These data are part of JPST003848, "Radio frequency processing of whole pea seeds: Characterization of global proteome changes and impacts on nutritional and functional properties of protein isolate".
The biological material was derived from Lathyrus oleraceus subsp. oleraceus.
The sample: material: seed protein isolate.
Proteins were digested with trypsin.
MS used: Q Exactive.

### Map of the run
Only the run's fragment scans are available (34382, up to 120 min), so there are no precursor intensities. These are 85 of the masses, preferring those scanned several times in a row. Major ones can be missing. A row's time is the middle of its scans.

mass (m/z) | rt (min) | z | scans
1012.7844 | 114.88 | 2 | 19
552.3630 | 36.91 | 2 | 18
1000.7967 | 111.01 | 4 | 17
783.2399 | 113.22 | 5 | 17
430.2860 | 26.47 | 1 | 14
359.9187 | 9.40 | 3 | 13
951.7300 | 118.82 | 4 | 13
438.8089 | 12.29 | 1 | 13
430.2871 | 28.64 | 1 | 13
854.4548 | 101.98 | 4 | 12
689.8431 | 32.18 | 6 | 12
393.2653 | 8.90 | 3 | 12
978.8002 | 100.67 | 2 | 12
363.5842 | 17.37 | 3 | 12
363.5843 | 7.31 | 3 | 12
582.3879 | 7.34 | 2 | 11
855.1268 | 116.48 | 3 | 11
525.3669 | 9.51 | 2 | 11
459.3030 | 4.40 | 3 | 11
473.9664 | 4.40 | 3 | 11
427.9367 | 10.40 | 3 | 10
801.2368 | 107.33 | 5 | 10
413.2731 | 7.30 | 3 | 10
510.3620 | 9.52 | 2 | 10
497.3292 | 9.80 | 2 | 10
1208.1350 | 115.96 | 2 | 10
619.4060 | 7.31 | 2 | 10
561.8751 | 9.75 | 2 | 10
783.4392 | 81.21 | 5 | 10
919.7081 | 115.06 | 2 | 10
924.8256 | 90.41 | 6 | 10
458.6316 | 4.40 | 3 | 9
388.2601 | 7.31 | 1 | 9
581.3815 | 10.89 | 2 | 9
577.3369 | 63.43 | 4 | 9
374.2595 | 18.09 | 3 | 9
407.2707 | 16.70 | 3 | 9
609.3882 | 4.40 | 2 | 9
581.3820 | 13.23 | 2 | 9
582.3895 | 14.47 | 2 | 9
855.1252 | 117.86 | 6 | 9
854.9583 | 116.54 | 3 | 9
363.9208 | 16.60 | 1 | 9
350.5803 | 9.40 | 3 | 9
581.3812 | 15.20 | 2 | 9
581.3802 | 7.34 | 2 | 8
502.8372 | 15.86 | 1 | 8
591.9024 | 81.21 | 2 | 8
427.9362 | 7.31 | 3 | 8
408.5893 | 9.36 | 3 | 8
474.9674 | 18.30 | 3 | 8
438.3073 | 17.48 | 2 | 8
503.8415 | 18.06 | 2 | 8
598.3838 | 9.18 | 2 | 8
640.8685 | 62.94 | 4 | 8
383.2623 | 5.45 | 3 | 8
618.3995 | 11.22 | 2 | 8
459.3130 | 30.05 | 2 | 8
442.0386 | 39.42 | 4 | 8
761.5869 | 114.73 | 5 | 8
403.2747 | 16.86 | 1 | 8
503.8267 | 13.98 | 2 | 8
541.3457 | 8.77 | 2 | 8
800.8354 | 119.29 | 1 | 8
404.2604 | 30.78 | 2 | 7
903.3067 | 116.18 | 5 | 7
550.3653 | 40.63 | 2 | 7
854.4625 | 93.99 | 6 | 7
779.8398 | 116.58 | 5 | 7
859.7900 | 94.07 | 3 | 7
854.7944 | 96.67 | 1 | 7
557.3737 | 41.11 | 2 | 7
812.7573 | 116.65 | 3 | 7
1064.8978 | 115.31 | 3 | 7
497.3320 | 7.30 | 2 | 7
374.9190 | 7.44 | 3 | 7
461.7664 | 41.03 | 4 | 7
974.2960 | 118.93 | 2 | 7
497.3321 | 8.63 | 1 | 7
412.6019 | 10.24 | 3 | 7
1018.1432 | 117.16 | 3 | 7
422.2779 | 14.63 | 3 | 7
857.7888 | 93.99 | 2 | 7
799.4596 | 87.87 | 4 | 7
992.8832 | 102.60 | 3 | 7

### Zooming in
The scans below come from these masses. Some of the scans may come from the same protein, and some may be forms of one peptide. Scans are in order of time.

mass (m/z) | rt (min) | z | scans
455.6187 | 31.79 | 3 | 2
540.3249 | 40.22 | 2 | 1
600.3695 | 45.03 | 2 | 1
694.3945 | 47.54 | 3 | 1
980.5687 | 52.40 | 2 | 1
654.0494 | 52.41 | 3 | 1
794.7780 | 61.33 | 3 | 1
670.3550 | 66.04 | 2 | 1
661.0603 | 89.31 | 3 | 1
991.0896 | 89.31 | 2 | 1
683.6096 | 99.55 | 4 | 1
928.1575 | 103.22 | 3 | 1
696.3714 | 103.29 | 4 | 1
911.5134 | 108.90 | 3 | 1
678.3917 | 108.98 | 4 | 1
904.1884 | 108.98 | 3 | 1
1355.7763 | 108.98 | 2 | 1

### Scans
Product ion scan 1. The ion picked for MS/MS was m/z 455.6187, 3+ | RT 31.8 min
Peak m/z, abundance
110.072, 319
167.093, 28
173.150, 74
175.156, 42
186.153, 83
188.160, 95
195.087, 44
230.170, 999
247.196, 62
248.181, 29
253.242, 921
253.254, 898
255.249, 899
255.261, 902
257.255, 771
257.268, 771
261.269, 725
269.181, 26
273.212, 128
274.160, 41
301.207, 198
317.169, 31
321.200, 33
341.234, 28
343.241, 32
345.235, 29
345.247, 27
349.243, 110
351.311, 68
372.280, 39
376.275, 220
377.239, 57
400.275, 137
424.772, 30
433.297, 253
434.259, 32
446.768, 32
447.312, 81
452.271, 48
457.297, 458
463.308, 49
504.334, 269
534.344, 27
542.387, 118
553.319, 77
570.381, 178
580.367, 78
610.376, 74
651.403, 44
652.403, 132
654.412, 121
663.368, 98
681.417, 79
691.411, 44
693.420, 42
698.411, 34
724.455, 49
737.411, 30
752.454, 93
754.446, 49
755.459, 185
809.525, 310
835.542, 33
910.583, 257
Match: (tmt)-AVGIPGHGAK(tmt)
Assignment confidence: very high
Protein: N-acyl-aliphatic-L-amino acid amidohydrolase (KIW84_063188, A0A9D5A6G7)
Fragment assignments: {"intact tag": 230.170, "b3": 457.297, "imm. H": 110.072, "y3": 504.334, "y1": 376.275, "b1": 301.207, "b4": 570.381, "b2": 400.275, "a1": 273.212, "a4": 542.387, "y2": 447.312, "b6": 724.455, "a2": 372.280, "y5": 698.411, "y4^2+": 321.200}

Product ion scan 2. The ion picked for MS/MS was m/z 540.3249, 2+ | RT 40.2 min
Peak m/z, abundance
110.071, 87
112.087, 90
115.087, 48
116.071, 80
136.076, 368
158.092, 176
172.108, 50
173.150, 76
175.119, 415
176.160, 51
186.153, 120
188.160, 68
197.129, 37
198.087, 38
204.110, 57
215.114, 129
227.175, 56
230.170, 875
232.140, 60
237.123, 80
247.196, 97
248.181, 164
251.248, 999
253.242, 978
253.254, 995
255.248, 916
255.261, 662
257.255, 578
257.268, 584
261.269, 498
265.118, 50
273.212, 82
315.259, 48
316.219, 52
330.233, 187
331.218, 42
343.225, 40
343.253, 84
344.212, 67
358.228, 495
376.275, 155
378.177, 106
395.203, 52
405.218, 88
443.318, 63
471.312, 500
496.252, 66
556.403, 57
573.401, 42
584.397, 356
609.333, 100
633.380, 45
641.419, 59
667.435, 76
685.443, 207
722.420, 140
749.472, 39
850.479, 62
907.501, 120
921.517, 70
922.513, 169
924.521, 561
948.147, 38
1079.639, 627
Match: (tmt)-QLLTYGR
Assignment confidence: very high
Protein: mitochondrial processing peptidase (KIW84_034697, A0A9D4Y4M4)
Fragment assignments: {"intact tag": 230.170, "precursor": 1079.639, "b2": 471.312, "b1": 358.228, "y1": 175.119, "imm. Y": 136.076, "b3": 584.397, "b4": 685.443, "a1": 330.233, "y1-NH3": 158.092, "y6": 722.420, "y2-NH3": 215.114, "y3-NH3": 378.177, "y5": 609.333, "imm. R-NH3": 112.087, "b4-H2O": 667.435, "y4": 496.252, "a2": 443.318, "y2": 232.140, "a3": 556.403, "y3": 395.203}

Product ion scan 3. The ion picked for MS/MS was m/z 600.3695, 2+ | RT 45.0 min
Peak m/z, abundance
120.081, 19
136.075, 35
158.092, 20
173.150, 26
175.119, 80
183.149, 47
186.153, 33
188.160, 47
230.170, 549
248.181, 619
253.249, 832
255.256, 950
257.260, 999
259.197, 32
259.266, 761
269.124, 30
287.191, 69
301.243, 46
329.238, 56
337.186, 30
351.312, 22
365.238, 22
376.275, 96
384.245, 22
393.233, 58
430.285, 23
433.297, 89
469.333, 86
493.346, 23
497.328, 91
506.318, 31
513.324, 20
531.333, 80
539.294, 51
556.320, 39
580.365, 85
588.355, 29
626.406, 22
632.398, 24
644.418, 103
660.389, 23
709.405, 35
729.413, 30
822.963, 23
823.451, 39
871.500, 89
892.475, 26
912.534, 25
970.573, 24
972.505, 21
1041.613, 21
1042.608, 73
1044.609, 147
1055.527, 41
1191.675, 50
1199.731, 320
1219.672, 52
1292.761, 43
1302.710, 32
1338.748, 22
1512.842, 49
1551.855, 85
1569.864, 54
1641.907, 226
Match: (tmt)-VTTLPNGLR
Assignment confidence: high
Protein: mitochondrial processing peptidase (KIW84_034697, A0A9D4Y4M4)
Fragment assignments: {"intact tag": 230.170, "precursor": 1199.731, "b4": 644.418, "y8": 871.500, "y1": 175.119, "b3": 531.333, "b1": 329.238, "y5-NH3": 539.294, "a1": 301.243, "y5": 556.320, "b7": 912.534, "b2": 430.285, "b4-H2O": 626.406, "b3-H2O": 513.324, "y1-NH3": 158.092}

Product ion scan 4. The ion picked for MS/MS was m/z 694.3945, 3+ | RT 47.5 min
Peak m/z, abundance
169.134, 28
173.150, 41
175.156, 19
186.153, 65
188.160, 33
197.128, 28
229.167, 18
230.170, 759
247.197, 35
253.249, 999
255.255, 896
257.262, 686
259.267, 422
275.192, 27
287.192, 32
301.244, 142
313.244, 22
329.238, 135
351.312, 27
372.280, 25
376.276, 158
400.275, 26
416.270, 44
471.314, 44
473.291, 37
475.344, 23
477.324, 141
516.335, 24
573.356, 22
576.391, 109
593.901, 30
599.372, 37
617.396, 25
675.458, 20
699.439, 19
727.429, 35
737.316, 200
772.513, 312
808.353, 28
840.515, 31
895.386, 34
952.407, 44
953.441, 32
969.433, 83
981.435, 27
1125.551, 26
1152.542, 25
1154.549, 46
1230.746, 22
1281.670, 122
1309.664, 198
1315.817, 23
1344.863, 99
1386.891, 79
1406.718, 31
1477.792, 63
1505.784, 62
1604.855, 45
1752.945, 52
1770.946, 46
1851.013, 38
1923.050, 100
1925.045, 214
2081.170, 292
Match: [+229.1629]-VSGC[+45.9877]DASGK[+229.1629]PVVTK[+229.1629]
Assignment confidence: high
Protein: N-acyl-aliphatic-L-amino acid amidohydrolase (KIW84_063188, A0A9D5A6G7)
Fragment assignments: {"intact tag": 230.170, "y5": 772.513, "precursor": 2081.170, "b5": 737.316, "b9": 1309.664, "y1": 376.276, "a1": 301.244, "y2": 477.324, "b1": 329.238, "a9": 1281.670, "y3": 576.391, "y9": 1344.863, "a11": 1477.792, "b11": 1505.784, "y13": 1752.945, "b12": 1604.855, "b8": 952.407, "b2": 416.270, "int SGK[+229.1629]P": 599.372, "b3": 473.291, "b7": 895.386, "b10": 1406.718, "y7^2+": 593.901, "b6": 808.353, "int ASGK[+229.1629]": 573.356, "y4": 675.458}

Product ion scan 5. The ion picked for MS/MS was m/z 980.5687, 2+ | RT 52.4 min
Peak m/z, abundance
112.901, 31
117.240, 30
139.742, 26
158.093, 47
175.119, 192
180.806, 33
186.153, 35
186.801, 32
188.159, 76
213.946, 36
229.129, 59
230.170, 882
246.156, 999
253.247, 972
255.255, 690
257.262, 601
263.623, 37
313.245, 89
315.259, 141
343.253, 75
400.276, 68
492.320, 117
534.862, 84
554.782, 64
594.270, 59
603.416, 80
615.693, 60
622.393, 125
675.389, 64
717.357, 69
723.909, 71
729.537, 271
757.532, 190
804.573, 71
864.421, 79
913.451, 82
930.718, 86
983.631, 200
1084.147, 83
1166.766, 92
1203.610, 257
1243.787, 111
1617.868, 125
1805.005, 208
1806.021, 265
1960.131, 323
Match: (tmt)-LGK(tmt)PEIFPASTDAR
Assignment confidence: very high
Protein: N-acyl-aliphatic-L-amino acid amidohydrolase (KIW84_063188, A0A9D5A6G7)
Fragment assignments: {"y2": 246.156, "intact tag": 230.170, "precursor": 1960.131, "a3": 729.537, "y11": 1203.610, "b5": 983.631, "y1": 175.119, "b3": 757.532, "a1": 315.259, "y13": 1617.868, "b7^2+": 622.393, "b7": 1243.787, "y8": 864.421, "b1": 343.253, "y7": 717.357, "b2": 400.276, "y2-NH3": 229.129, "y1-NH3": 158.093}

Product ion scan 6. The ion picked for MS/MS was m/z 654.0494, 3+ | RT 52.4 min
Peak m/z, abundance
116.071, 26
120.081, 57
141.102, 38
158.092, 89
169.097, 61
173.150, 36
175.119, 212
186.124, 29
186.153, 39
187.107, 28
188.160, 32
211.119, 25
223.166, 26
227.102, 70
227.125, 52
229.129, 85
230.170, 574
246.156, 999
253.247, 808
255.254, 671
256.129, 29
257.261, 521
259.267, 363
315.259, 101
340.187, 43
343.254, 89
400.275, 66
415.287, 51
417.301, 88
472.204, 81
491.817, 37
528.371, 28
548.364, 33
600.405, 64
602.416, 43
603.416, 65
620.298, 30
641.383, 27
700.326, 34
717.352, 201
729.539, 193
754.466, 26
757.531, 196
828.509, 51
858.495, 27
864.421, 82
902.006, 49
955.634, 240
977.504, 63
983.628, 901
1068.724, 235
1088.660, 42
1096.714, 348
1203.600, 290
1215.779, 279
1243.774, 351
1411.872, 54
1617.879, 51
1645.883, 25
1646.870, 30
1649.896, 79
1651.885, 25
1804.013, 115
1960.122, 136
Same neutral mass as scan 5, in a different charge state and at about the same time. Recurring here: that scan's b5, b7, y1, y2, y7, y8, y11 and y13.
Match: (tmt)-LGK(tmt)PEIFPASTDAR
Assignment confidence: very high
Protein: N-acyl-aliphatic-L-amino acid amidohydrolase (KIW84_063188, A0A9D5A6G7)
Fragment assignments: {"y2": 246.156, "b5": 983.628, "intact tag": 230.170, "b7": 1243.774, "b6": 1096.714, "y11": 1203.600, "a7": 1215.779, "a5": 955.634, "a6": 1068.724, "y1": 175.119, "y7": 717.352, "b3": 757.531, "a3": 729.539, "precursor": 1960.122, "a1": 315.259, "y1-NH3": 158.092, "b1": 343.254, "y2-NH3": 229.129, "y8": 864.421, "int PASTD": 472.204, "int PE": 227.102, "b2": 400.275, "y9": 977.504, "int PA": 169.097, "imm. F": 120.081, "b9": 1411.872, "y13": 1617.879, "int GK(tmt)": 415.287, "int PEI": 340.187, "int PA-CO": 141.102, "y7-NH3": 700.326, "y6": 620.298, "int PAS": 256.129, "int GK(tmt)PE": 641.383}

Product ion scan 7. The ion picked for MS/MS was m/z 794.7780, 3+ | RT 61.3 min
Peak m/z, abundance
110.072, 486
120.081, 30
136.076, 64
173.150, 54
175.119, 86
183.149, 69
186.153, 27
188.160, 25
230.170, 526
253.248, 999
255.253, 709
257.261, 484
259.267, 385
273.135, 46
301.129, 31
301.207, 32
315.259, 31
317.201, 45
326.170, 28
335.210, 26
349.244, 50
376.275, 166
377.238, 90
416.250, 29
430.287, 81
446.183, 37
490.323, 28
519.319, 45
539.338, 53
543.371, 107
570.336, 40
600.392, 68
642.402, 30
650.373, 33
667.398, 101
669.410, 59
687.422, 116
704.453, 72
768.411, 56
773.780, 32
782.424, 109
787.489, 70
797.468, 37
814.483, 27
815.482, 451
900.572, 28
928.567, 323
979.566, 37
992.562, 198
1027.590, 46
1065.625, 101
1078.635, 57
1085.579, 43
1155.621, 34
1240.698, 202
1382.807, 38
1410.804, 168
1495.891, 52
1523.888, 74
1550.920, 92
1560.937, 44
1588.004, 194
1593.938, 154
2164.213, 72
Match: (tmt)-FIYDK(tmt)DVAIAAM(ox)GPIQR
Assignment confidence: high
Protein: mitochondrial processing peptidase (KIW84_034697, A0A9D4Y4M4)
Fragment assignments: {"intact tag": 230.170, "b6": 1240.698, "b8": 1410.804, "y13-CH4SO": 1550.920, "b1": 377.238, "y1": 175.119, "b9": 1523.888, "imm. Y": 136.076, "y11-CH4SO": 1078.635, "b4": 768.411, "a9": 1495.891, "a1": 349.244, "y5": 570.336, "a8": 1382.807, "y10-CH4SO": 979.566, "imm. F": 120.081, "b2": 490.323}

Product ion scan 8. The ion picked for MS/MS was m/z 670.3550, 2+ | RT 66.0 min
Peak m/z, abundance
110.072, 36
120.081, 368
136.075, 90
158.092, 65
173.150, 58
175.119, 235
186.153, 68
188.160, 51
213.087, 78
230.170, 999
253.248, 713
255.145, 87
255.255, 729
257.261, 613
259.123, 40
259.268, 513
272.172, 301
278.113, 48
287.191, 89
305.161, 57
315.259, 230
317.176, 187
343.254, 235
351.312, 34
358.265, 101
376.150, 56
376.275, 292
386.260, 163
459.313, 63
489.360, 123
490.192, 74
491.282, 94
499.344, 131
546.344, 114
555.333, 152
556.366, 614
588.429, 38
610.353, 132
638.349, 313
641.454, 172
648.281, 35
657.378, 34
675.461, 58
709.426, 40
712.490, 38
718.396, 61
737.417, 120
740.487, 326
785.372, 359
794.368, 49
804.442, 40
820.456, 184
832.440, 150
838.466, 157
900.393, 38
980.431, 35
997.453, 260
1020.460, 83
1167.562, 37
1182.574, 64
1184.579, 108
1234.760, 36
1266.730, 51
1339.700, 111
Match: (tmt)-LPDYNWFR
Assignment confidence: very high
Protein: mitochondrial processing peptidase (KIW84_034697, A0A9D4Y4M4)
Fragment assignments: {"intact tag": 230.170, "imm. F": 120.081, "y5": 785.372, "y7": 997.453, "y1": 175.119, "b1": 343.254, "a1": 315.259, "b3": 555.333, "b5": 832.440, "precursor": 1339.700, "imm. Y": 136.075, "int PDYN": 490.192, "y1-NH3": 158.092, "b4": 718.396, "y2-NH3": 305.161, "int PDY": 376.150, "a5": 804.442, "y6": 900.393, "y7-NH3": 980.431}

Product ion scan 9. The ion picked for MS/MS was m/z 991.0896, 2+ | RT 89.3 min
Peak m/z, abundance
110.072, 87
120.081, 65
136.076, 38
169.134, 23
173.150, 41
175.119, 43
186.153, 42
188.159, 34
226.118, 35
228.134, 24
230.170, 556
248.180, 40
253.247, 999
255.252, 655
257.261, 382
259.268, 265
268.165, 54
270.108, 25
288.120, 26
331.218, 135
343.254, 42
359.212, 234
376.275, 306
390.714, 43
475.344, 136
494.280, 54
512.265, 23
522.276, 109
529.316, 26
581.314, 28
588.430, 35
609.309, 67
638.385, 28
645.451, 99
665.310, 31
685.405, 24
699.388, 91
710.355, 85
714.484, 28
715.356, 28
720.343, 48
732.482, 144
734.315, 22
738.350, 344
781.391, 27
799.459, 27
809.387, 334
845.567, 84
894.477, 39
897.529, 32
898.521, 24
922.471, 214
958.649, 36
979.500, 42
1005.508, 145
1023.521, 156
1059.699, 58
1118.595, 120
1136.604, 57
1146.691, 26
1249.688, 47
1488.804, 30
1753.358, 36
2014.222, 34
Match: (tmt)-EYSEALTLLSGLVK(tmt)
Assignment confidence: very high
Protein: 26S proteasome regulatory subunit rpn6 (KIW84_050854, A0A9D4WII6)
Fragment assignments: {"intact tag": 230.170, "b4": 738.350, "b5": 809.387, "y1": 376.275, "b1": 359.212, "b6": 922.471, "b7": 1023.521, "b7-H2O": 1005.508, "y5": 732.482, "y2": 475.344, "a1": 331.218, "b8-H2O": 1118.595, "b2": 522.276, "y4": 645.451, "a4": 710.355, "y6": 845.567, "b3": 609.309, "y8": 1059.699, "b8": 1136.604, "a2": 494.280, "b4-H2O": 720.343, "b9": 1249.688, "a6": 894.477, "imm. Y": 136.076, "y7": 958.649, "y3": 588.430, "b12-H2O": 1488.804, "a3": 581.314, "a5": 781.391, "int SEA": 288.120, "int SEA-H2O": 270.108}

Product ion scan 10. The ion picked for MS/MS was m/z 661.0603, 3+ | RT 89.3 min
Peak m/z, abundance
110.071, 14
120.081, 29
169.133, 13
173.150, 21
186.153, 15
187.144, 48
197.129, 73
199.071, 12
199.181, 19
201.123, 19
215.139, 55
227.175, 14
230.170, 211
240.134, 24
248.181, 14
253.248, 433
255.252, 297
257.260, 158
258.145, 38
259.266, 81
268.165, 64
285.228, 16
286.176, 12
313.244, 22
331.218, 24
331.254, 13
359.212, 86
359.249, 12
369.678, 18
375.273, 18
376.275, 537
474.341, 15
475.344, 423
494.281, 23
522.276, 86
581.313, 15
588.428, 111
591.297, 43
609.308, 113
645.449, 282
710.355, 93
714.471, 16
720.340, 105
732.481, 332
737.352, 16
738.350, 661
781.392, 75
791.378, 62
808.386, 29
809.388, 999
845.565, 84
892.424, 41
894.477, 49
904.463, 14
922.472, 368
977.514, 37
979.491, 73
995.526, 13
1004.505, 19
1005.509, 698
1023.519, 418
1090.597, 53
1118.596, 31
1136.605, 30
Same neutral mass as scan 9, at another charge and at about the same time. Recurring here: scan 9's b7, b8, y1, y2, y3, y4, y5 and y6.
Match: (tmt)-EYSEALTLLSGLVK(tmt)
Assignment confidence: very high
Protein: 26S proteasome regulatory subunit rpn6 (KIW84_050854, A0A9D4WII6)
Fragment assignments: {"b5": 809.388, "b7-H2O": 1005.509, "b4": 738.350, "y1": 376.275, "y2": 475.344, "b7": 1023.519, "b6": 922.472, "y5": 732.481, "y4": 645.449, "intact tag": 230.170, "b3": 609.308, "y3": 588.428, "b4-H2O": 720.340, "a4": 710.355, "b1": 359.212, "b2": 522.276, "y6": 845.565, "a5": 781.392, "int LT-H2O": 197.129, "int ALT-H2O": 268.165, "b5-H2O": 791.378, "int LT": 215.139, "a6": 894.477, "int LT-CO": 187.144, "b3-H2O": 591.297, "int LSG": 258.145, "b8-H2O": 1118.596, "b8": 1136.605, "int LSG-H2O": 240.134, "a1": 331.218, "a2": 494.281, "int LL-CO": 199.181, "int LS": 201.123, "y5-H2O": 714.471, "a3": 581.313, "b6-H2O": 904.463, "int LL": 227.175, "a7": 995.526, "y1-NH3": 359.249, "int ALT": 286.176}

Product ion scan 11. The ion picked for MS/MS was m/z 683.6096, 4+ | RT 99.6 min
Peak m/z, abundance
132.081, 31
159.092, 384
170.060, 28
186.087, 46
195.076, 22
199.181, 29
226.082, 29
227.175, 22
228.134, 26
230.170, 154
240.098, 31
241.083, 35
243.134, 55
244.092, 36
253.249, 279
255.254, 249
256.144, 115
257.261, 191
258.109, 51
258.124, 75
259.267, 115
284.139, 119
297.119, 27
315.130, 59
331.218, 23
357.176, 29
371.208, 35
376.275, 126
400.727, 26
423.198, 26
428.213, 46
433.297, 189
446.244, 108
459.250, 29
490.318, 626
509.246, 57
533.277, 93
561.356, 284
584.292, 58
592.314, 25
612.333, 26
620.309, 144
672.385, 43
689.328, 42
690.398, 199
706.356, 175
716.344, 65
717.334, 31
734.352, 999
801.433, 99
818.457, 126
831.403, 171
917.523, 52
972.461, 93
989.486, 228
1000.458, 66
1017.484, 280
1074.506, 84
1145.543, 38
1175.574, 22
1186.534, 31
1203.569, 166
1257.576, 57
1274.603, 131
Match: (tmt)-TDSSNPWWALLENAVQEAGGK(tmt)
Assignment confidence: very high
Protein: N-acyl-aliphatic-L-amino acid amidohydrolase (KIW84_063188, A0A9D5A6G7)
Fragment assignments: {"b5": 734.352, "y3": 490.318, "imm. W": 159.092, "y4": 561.356, "b7": 1017.484, "a7": 989.486, "y5": 690.398, "y2": 433.297, "a5": 706.356, "b6": 831.403, "b8": 1203.569, "intact tag": 230.170, "b4": 620.309, "b9": 1274.603, "y6": 818.457, "y1": 376.275, "int PW": 284.139, "int PW-CO": 256.144, "b2": 446.244, "y6-NH3": 801.433, "b3": 533.277, "int WA": 258.124, "b7-NH3": 1000.458, "b5-H2O": 716.344, "int ENA": 315.130, "b9-NH3": 1257.576, "int LE": 243.134, "y7": 917.523, "int QE": 258.109, "int NA": 186.087, "int LENA": 428.213, "y5-H2O": 672.385, "int EN": 244.092, "int WAL": 371.208, "b8-NH3": 1186.534, "int QE-H2O": 240.098, "int EN-H2O": 226.082, "int LEN": 357.176, "int LL-CO": 199.181, "int ENA-H2O": 297.119, "int VQ": 228.134, "y6-H2O^2+": 400.727, "a4": 592.314, "b1": 331.218, "int LL": 227.175, "a8": 1175.574}

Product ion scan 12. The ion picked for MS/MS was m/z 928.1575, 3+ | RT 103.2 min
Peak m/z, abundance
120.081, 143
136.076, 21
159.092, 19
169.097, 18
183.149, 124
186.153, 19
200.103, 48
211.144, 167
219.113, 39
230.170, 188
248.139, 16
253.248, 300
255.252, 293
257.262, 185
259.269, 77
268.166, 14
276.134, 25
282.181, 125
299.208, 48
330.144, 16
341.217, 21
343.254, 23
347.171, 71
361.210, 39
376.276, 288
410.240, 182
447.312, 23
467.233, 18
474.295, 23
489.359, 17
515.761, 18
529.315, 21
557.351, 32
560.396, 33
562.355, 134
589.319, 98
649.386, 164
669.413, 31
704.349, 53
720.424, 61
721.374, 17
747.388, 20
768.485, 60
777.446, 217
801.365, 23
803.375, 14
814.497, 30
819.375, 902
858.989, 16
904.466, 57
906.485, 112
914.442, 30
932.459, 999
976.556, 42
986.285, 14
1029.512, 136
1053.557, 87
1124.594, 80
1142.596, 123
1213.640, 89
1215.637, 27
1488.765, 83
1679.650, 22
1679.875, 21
Match: (tmt)-MLDDDIPLAQFAVAFEGASWK(tmt)
Assignment confidence: very high
Protein: mitochondrial processing peptidase (KIW84_034697, A0A9D4Y4M4)
Fragment assignments: {"b6": 932.459, "b5": 819.375, "y1": 376.276, "y5": 777.446, "intact tag": 230.170, "int PLAQ": 410.240, "int IP": 211.144, "y3": 649.386, "imm. F": 120.081, "b7": 1029.512, "y2": 562.355, "int PLA": 282.181, "int IP-CO": 183.149, "b8": 1142.596, "y6": 906.485, "b3": 589.319, "b9": 1213.640, "y7": 1053.557, "b11": 1488.765, "y8": 1124.594, "int AQF": 347.171, "y4": 720.424, "a6": 904.466, "b4": 704.349, "int AQ": 200.103, "b1": 361.210, "int FA": 219.113, "b6-H2O": 914.442, "int QF": 276.134, "b5-H2O": 801.365, "b2": 474.295, "imm. W": 159.092, "int QF-CO": 248.139}

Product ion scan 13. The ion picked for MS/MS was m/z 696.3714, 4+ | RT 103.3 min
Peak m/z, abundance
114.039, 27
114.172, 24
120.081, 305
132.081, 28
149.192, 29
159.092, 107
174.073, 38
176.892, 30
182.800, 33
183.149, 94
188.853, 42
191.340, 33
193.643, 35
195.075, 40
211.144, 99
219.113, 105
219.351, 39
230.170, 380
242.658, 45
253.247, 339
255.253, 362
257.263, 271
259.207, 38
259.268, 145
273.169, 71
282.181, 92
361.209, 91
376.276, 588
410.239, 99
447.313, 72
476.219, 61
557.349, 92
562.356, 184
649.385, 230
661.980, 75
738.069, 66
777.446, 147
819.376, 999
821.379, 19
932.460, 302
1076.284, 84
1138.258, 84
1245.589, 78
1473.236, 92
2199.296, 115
Same neutral mass as scan 12, at another charge and at about the same time. The peaks in common include scan 12's b1, b5, b6, y1, y2, y3 and y5.
Match: (tmt)-MLDDDIPLAQFAVAFEGASWK(tmt)
Assignment confidence: high
Protein: mitochondrial processing peptidase (KIW84_034697, A0A9D4Y4M4)
Fragment assignments: {"b5": 819.376, "y1": 376.276, "intact tag": 230.170, "imm. F": 120.081, "b6": 932.460, "y3": 649.385, "y2": 562.356, "y5": 777.446, "imm. W": 159.092, "int FA": 219.113, "int PLAQ": 410.239, "int IP": 211.144, "int IP-CO": 183.149, "int PLA": 282.181, "b1": 361.209, "y2-NH3^2+": 273.169}

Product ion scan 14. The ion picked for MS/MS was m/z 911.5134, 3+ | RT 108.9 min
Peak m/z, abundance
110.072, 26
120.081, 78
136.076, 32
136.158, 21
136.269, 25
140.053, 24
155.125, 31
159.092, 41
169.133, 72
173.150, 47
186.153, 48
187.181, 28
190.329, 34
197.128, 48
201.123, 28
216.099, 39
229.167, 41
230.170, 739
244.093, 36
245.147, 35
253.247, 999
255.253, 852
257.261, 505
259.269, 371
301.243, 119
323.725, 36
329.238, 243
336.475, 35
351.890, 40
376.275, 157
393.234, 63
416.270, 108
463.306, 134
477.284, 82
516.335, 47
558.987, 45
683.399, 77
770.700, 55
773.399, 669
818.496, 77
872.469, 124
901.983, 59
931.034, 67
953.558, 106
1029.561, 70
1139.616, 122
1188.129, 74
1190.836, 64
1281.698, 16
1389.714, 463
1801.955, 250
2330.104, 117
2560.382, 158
Match: (tmt)-VSQNDVPVALDILADILQNSK(tmt) + a sodium ion in place of a proton (+21.982 Da) (site open)
Assignment confidence: high
Protein: mitochondrial processing peptidase (KIW84_034697, A0A9D4Y4M4)
Fragment assignments: {"intact tag": 230.170, "b5": 773.399, "b15": 1801.955, "b1": 329.238, "y1": 376.275, "y2": 463.306, "b6": 872.469, "b9": 1139.616, "a1": 301.243, "b2": 416.270, "y10^2+": 683.399, "y5": 818.496, "y17-NH3^2+": 1029.561, "y15^2+": 931.034, "a3": 516.335}

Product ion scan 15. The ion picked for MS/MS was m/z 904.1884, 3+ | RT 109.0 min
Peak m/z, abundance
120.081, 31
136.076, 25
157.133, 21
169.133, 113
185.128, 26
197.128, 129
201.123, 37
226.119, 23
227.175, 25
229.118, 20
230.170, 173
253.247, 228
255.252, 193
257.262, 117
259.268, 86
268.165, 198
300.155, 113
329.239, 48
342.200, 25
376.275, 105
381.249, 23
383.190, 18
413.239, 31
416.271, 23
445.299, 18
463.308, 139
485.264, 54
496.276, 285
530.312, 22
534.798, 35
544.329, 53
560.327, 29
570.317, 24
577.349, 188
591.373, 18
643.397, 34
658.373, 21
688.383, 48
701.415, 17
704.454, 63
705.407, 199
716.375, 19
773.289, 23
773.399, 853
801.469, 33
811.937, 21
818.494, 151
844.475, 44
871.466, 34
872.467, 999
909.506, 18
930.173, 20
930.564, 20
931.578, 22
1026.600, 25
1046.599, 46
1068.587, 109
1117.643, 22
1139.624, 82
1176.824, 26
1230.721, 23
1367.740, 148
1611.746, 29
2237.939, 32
Compared with scan 14, the neutral mass is about 21.98 Da lighter. Recurring here: scan 14's b1, b2, b5, b6, b9, y1, y2 and y5.
Match: (tmt)-VSQNDVPVALDILADILQNSK(tmt)
Assignment confidence: very high
Protein: mitochondrial processing peptidase (KIW84_034697, A0A9D4Y4M4)
Fragment assignments: {"b6": 872.467, "b5": 773.399, "int PVALD": 496.276, "y4": 705.407, "int PVA": 268.165, "y3": 577.349, "intact tag": 230.170, "y5": 818.494, "b11": 1367.740, "y2": 463.308, "int VP": 197.128, "int ALD": 300.155, "int VP-CO": 169.133, "b8": 1068.587, "y1": 376.275, "b9": 1139.624, "b3": 544.329, "y4-NH3": 688.383, "b1": 329.239, "y7": 1046.599, "a6": 844.475, "int LD-CO": 201.123, "y5-NH3": 801.469, "int ALDI": 413.239, "y3-NH3": 560.327, "int AL": 185.128, "int IL": 227.175, "int LDI": 342.200, "int PVAL": 381.249, "y9": 1230.721, "b2": 416.271, "y8": 1117.643, "y6": 931.578, "b4": 658.373, "int AL-CO": 157.133, "int LD": 229.118, "y2-H2O": 445.299}

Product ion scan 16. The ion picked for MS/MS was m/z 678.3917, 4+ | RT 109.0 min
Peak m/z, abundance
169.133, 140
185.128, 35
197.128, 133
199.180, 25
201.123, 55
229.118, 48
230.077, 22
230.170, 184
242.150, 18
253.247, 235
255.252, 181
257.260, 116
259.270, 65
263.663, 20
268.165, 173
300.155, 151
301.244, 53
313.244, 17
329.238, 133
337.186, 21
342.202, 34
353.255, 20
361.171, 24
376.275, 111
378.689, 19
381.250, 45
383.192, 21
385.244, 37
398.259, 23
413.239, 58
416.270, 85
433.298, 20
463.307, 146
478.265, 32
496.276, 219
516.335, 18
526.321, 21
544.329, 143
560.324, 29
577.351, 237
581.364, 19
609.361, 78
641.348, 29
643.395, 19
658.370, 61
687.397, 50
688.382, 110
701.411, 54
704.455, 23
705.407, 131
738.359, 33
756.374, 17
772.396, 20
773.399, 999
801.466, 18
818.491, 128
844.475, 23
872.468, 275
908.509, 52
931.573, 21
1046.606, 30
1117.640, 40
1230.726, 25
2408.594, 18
Same neutral mass as scan 15, in a different charge state and at about the same time. Shared peaks include that scan's y2, y3, y4, y5, y6, y7, y8 and y9.
Match: (tmt)-VSQNDVPVALDILADILQNSK(tmt)
Assignment confidence: very high
Protein: mitochondrial processing peptidase (KIW84_034697, A0A9D4Y4M4)
Fragment assignments: {"b5": 773.399, "b6": 872.468, "y3": 577.351, "int PVALD": 496.276, "intact tag": 230.170, "int PVA": 268.165, "int ALD": 300.155, "y2": 463.307, "b3": 544.329, "int VP-CO": 169.133, "int VP": 197.128, "b1": 329.238, "y4": 705.407, "y5": 818.491, "y1": 376.275, "y4-NH3": 688.382, "b2": 416.270, "int PVALDI": 609.361, "b4": 658.370, "int ALDI": 413.239, "int LD-CO": 201.123, "a1": 301.244, "y4-H2O": 687.397, "int LD": 229.118, "int PVAL": 381.250, "y8": 1117.640, "int AL": 185.128, "int LDI": 342.202, "y7": 1046.606, "b4-NH3": 641.348, "y3-NH3": 560.324, "y9": 1230.726, "b2-H2O": 398.259, "a6": 844.475, "int ND": 230.077, "b3-H2O": 526.321, "y6": 931.573, "a3": 516.335, "int LQ": 242.150, "y5-NH3": 801.466, "b5-NH3": 756.374}

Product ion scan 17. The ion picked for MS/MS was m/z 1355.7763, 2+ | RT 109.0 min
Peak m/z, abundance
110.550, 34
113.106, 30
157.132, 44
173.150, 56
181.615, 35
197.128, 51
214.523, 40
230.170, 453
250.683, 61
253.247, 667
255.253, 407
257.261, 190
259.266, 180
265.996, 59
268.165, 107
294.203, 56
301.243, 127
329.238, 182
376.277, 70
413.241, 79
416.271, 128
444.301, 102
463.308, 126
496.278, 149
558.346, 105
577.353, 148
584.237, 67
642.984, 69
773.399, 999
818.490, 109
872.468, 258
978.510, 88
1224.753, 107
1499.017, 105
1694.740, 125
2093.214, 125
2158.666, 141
The same neutral mass as scan 16, at another charge and at about the same time. Shared peaks include scan 16's b1, b2, b5, b6, y1, y2, y3 and y5.
Match: (tmt)-VSQNDVPVALDILADILQNSK(tmt)
Assignment confidence: high
Protein: mitochondrial processing peptidase (KIW84_034697, A0A9D4Y4M4)
Fragment assignments: {"b5": 773.399, "intact tag": 230.170, "b6": 872.468, "b1": 329.238, "int PVALD": 496.278, "y3": 577.353, "b2": 416.271, "a1": 301.243, "y2": 463.308, "y5": 818.490, "int PVA": 268.165, "int ALDI": 413.241, "y1": 376.277}

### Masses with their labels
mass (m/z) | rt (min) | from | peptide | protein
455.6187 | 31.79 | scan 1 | (tmt)-AVGIPGHGAK(tmt) | N-acyl-aliphatic-L-amino acid amidohydrolase (A0A9D5A6G7)
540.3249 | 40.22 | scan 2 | (tmt)-QLLTYGR | mitochondrial processing peptidase (A0A9D4Y4M4)
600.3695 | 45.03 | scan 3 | (tmt)-VTTLPNGLR | mitochondrial processing peptidase (A0A9D4Y4M4)
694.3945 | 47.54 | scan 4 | [+229.1629]-VSGC[+45.9877]DASGK[+229.1629]PVVTK[+229.1629] | N-acyl-aliphatic-L-amino acid amidohydrolase (A0A9D5A6G7)
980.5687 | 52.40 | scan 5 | (tmt)-LGK(tmt)PEIFPASTDAR | N-acyl-aliphatic-L-amino acid amidohydrolase (A0A9D5A6G7)
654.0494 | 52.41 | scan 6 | (tmt)-LGK(tmt)PEIFPASTDAR | N-acyl-aliphatic-L-amino acid amidohydrolase (A0A9D5A6G7)
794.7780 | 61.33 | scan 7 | (tmt)-FIYDK(tmt)DVAIAAM(ox)GPIQR | mitochondrial processing peptidase (A0A9D4Y4M4)
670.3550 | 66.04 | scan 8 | (tmt)-LPDYNWFR | mitochondrial processing peptidase (A0A9D4Y4M4)
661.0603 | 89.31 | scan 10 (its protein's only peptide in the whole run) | (tmt)-EYSEALTLLSGLVK(tmt) | 26S proteasome regulatory subunit rpn6 (A0A9D4WII6) (rests on one peptide)
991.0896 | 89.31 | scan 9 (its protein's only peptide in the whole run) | (tmt)-EYSEALTLLSGLVK(tmt) | 26S proteasome regulatory subunit rpn6 (A0A9D4WII6) (rests on one peptide)
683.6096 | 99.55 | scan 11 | (tmt)-TDSSNPWWALLENAVQEAGGK(tmt) | N-acyl-aliphatic-L-amino acid amidohydrolase (A0A9D5A6G7)
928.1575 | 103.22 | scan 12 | (tmt)-MLDDDIPLAQFAVAFEGASWK(tmt) | mitochondrial processing peptidase (A0A9D4Y4M4)
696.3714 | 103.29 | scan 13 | (tmt)-MLDDDIPLAQFAVAFEGASWK(tmt) | mitochondrial processing peptidase (A0A9D4Y4M4)
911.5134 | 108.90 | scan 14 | (tmt)-VSQNDVPVALDILADILQNSK(tmt) with a sodium ion in place of a proton (+21.982 Da); the site is not settled | mitochondrial processing peptidase (A0A9D4Y4M4)
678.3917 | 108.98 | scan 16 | (tmt)-VSQNDVPVALDILADILQNSK(tmt) | mitochondrial processing peptidase (A0A9D4Y4M4)
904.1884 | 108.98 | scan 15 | (tmt)-VSQNDVPVALDILADILQNSK(tmt) | mitochondrial processing peptidase (A0A9D4Y4M4)
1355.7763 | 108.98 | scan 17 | (tmt)-VSQNDVPVALDILADILQNSK(tmt) | mitochondrial processing peptidase (A0A9D4Y4M4)

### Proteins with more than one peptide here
- Scans 1, 4, 5, 6 and 11: 4 peptides of N-acyl-aliphatic-L-amino acid amidohydrolase (KIW84_063188, A0A9D5A6G7). These scans cover residues 220-229 and 337-385 of its 449 residues.
- Scans 2, 3, 7, 8, 12, 13, 14, 15, 16 and 17: 6 peptides of mitochondrial processing peptidase (KIW84_034697, A0A9D4Y4M4). These scans cover residues 100-108, 186-206, 329-349, 468-474 and 500-524 of its 532 residues.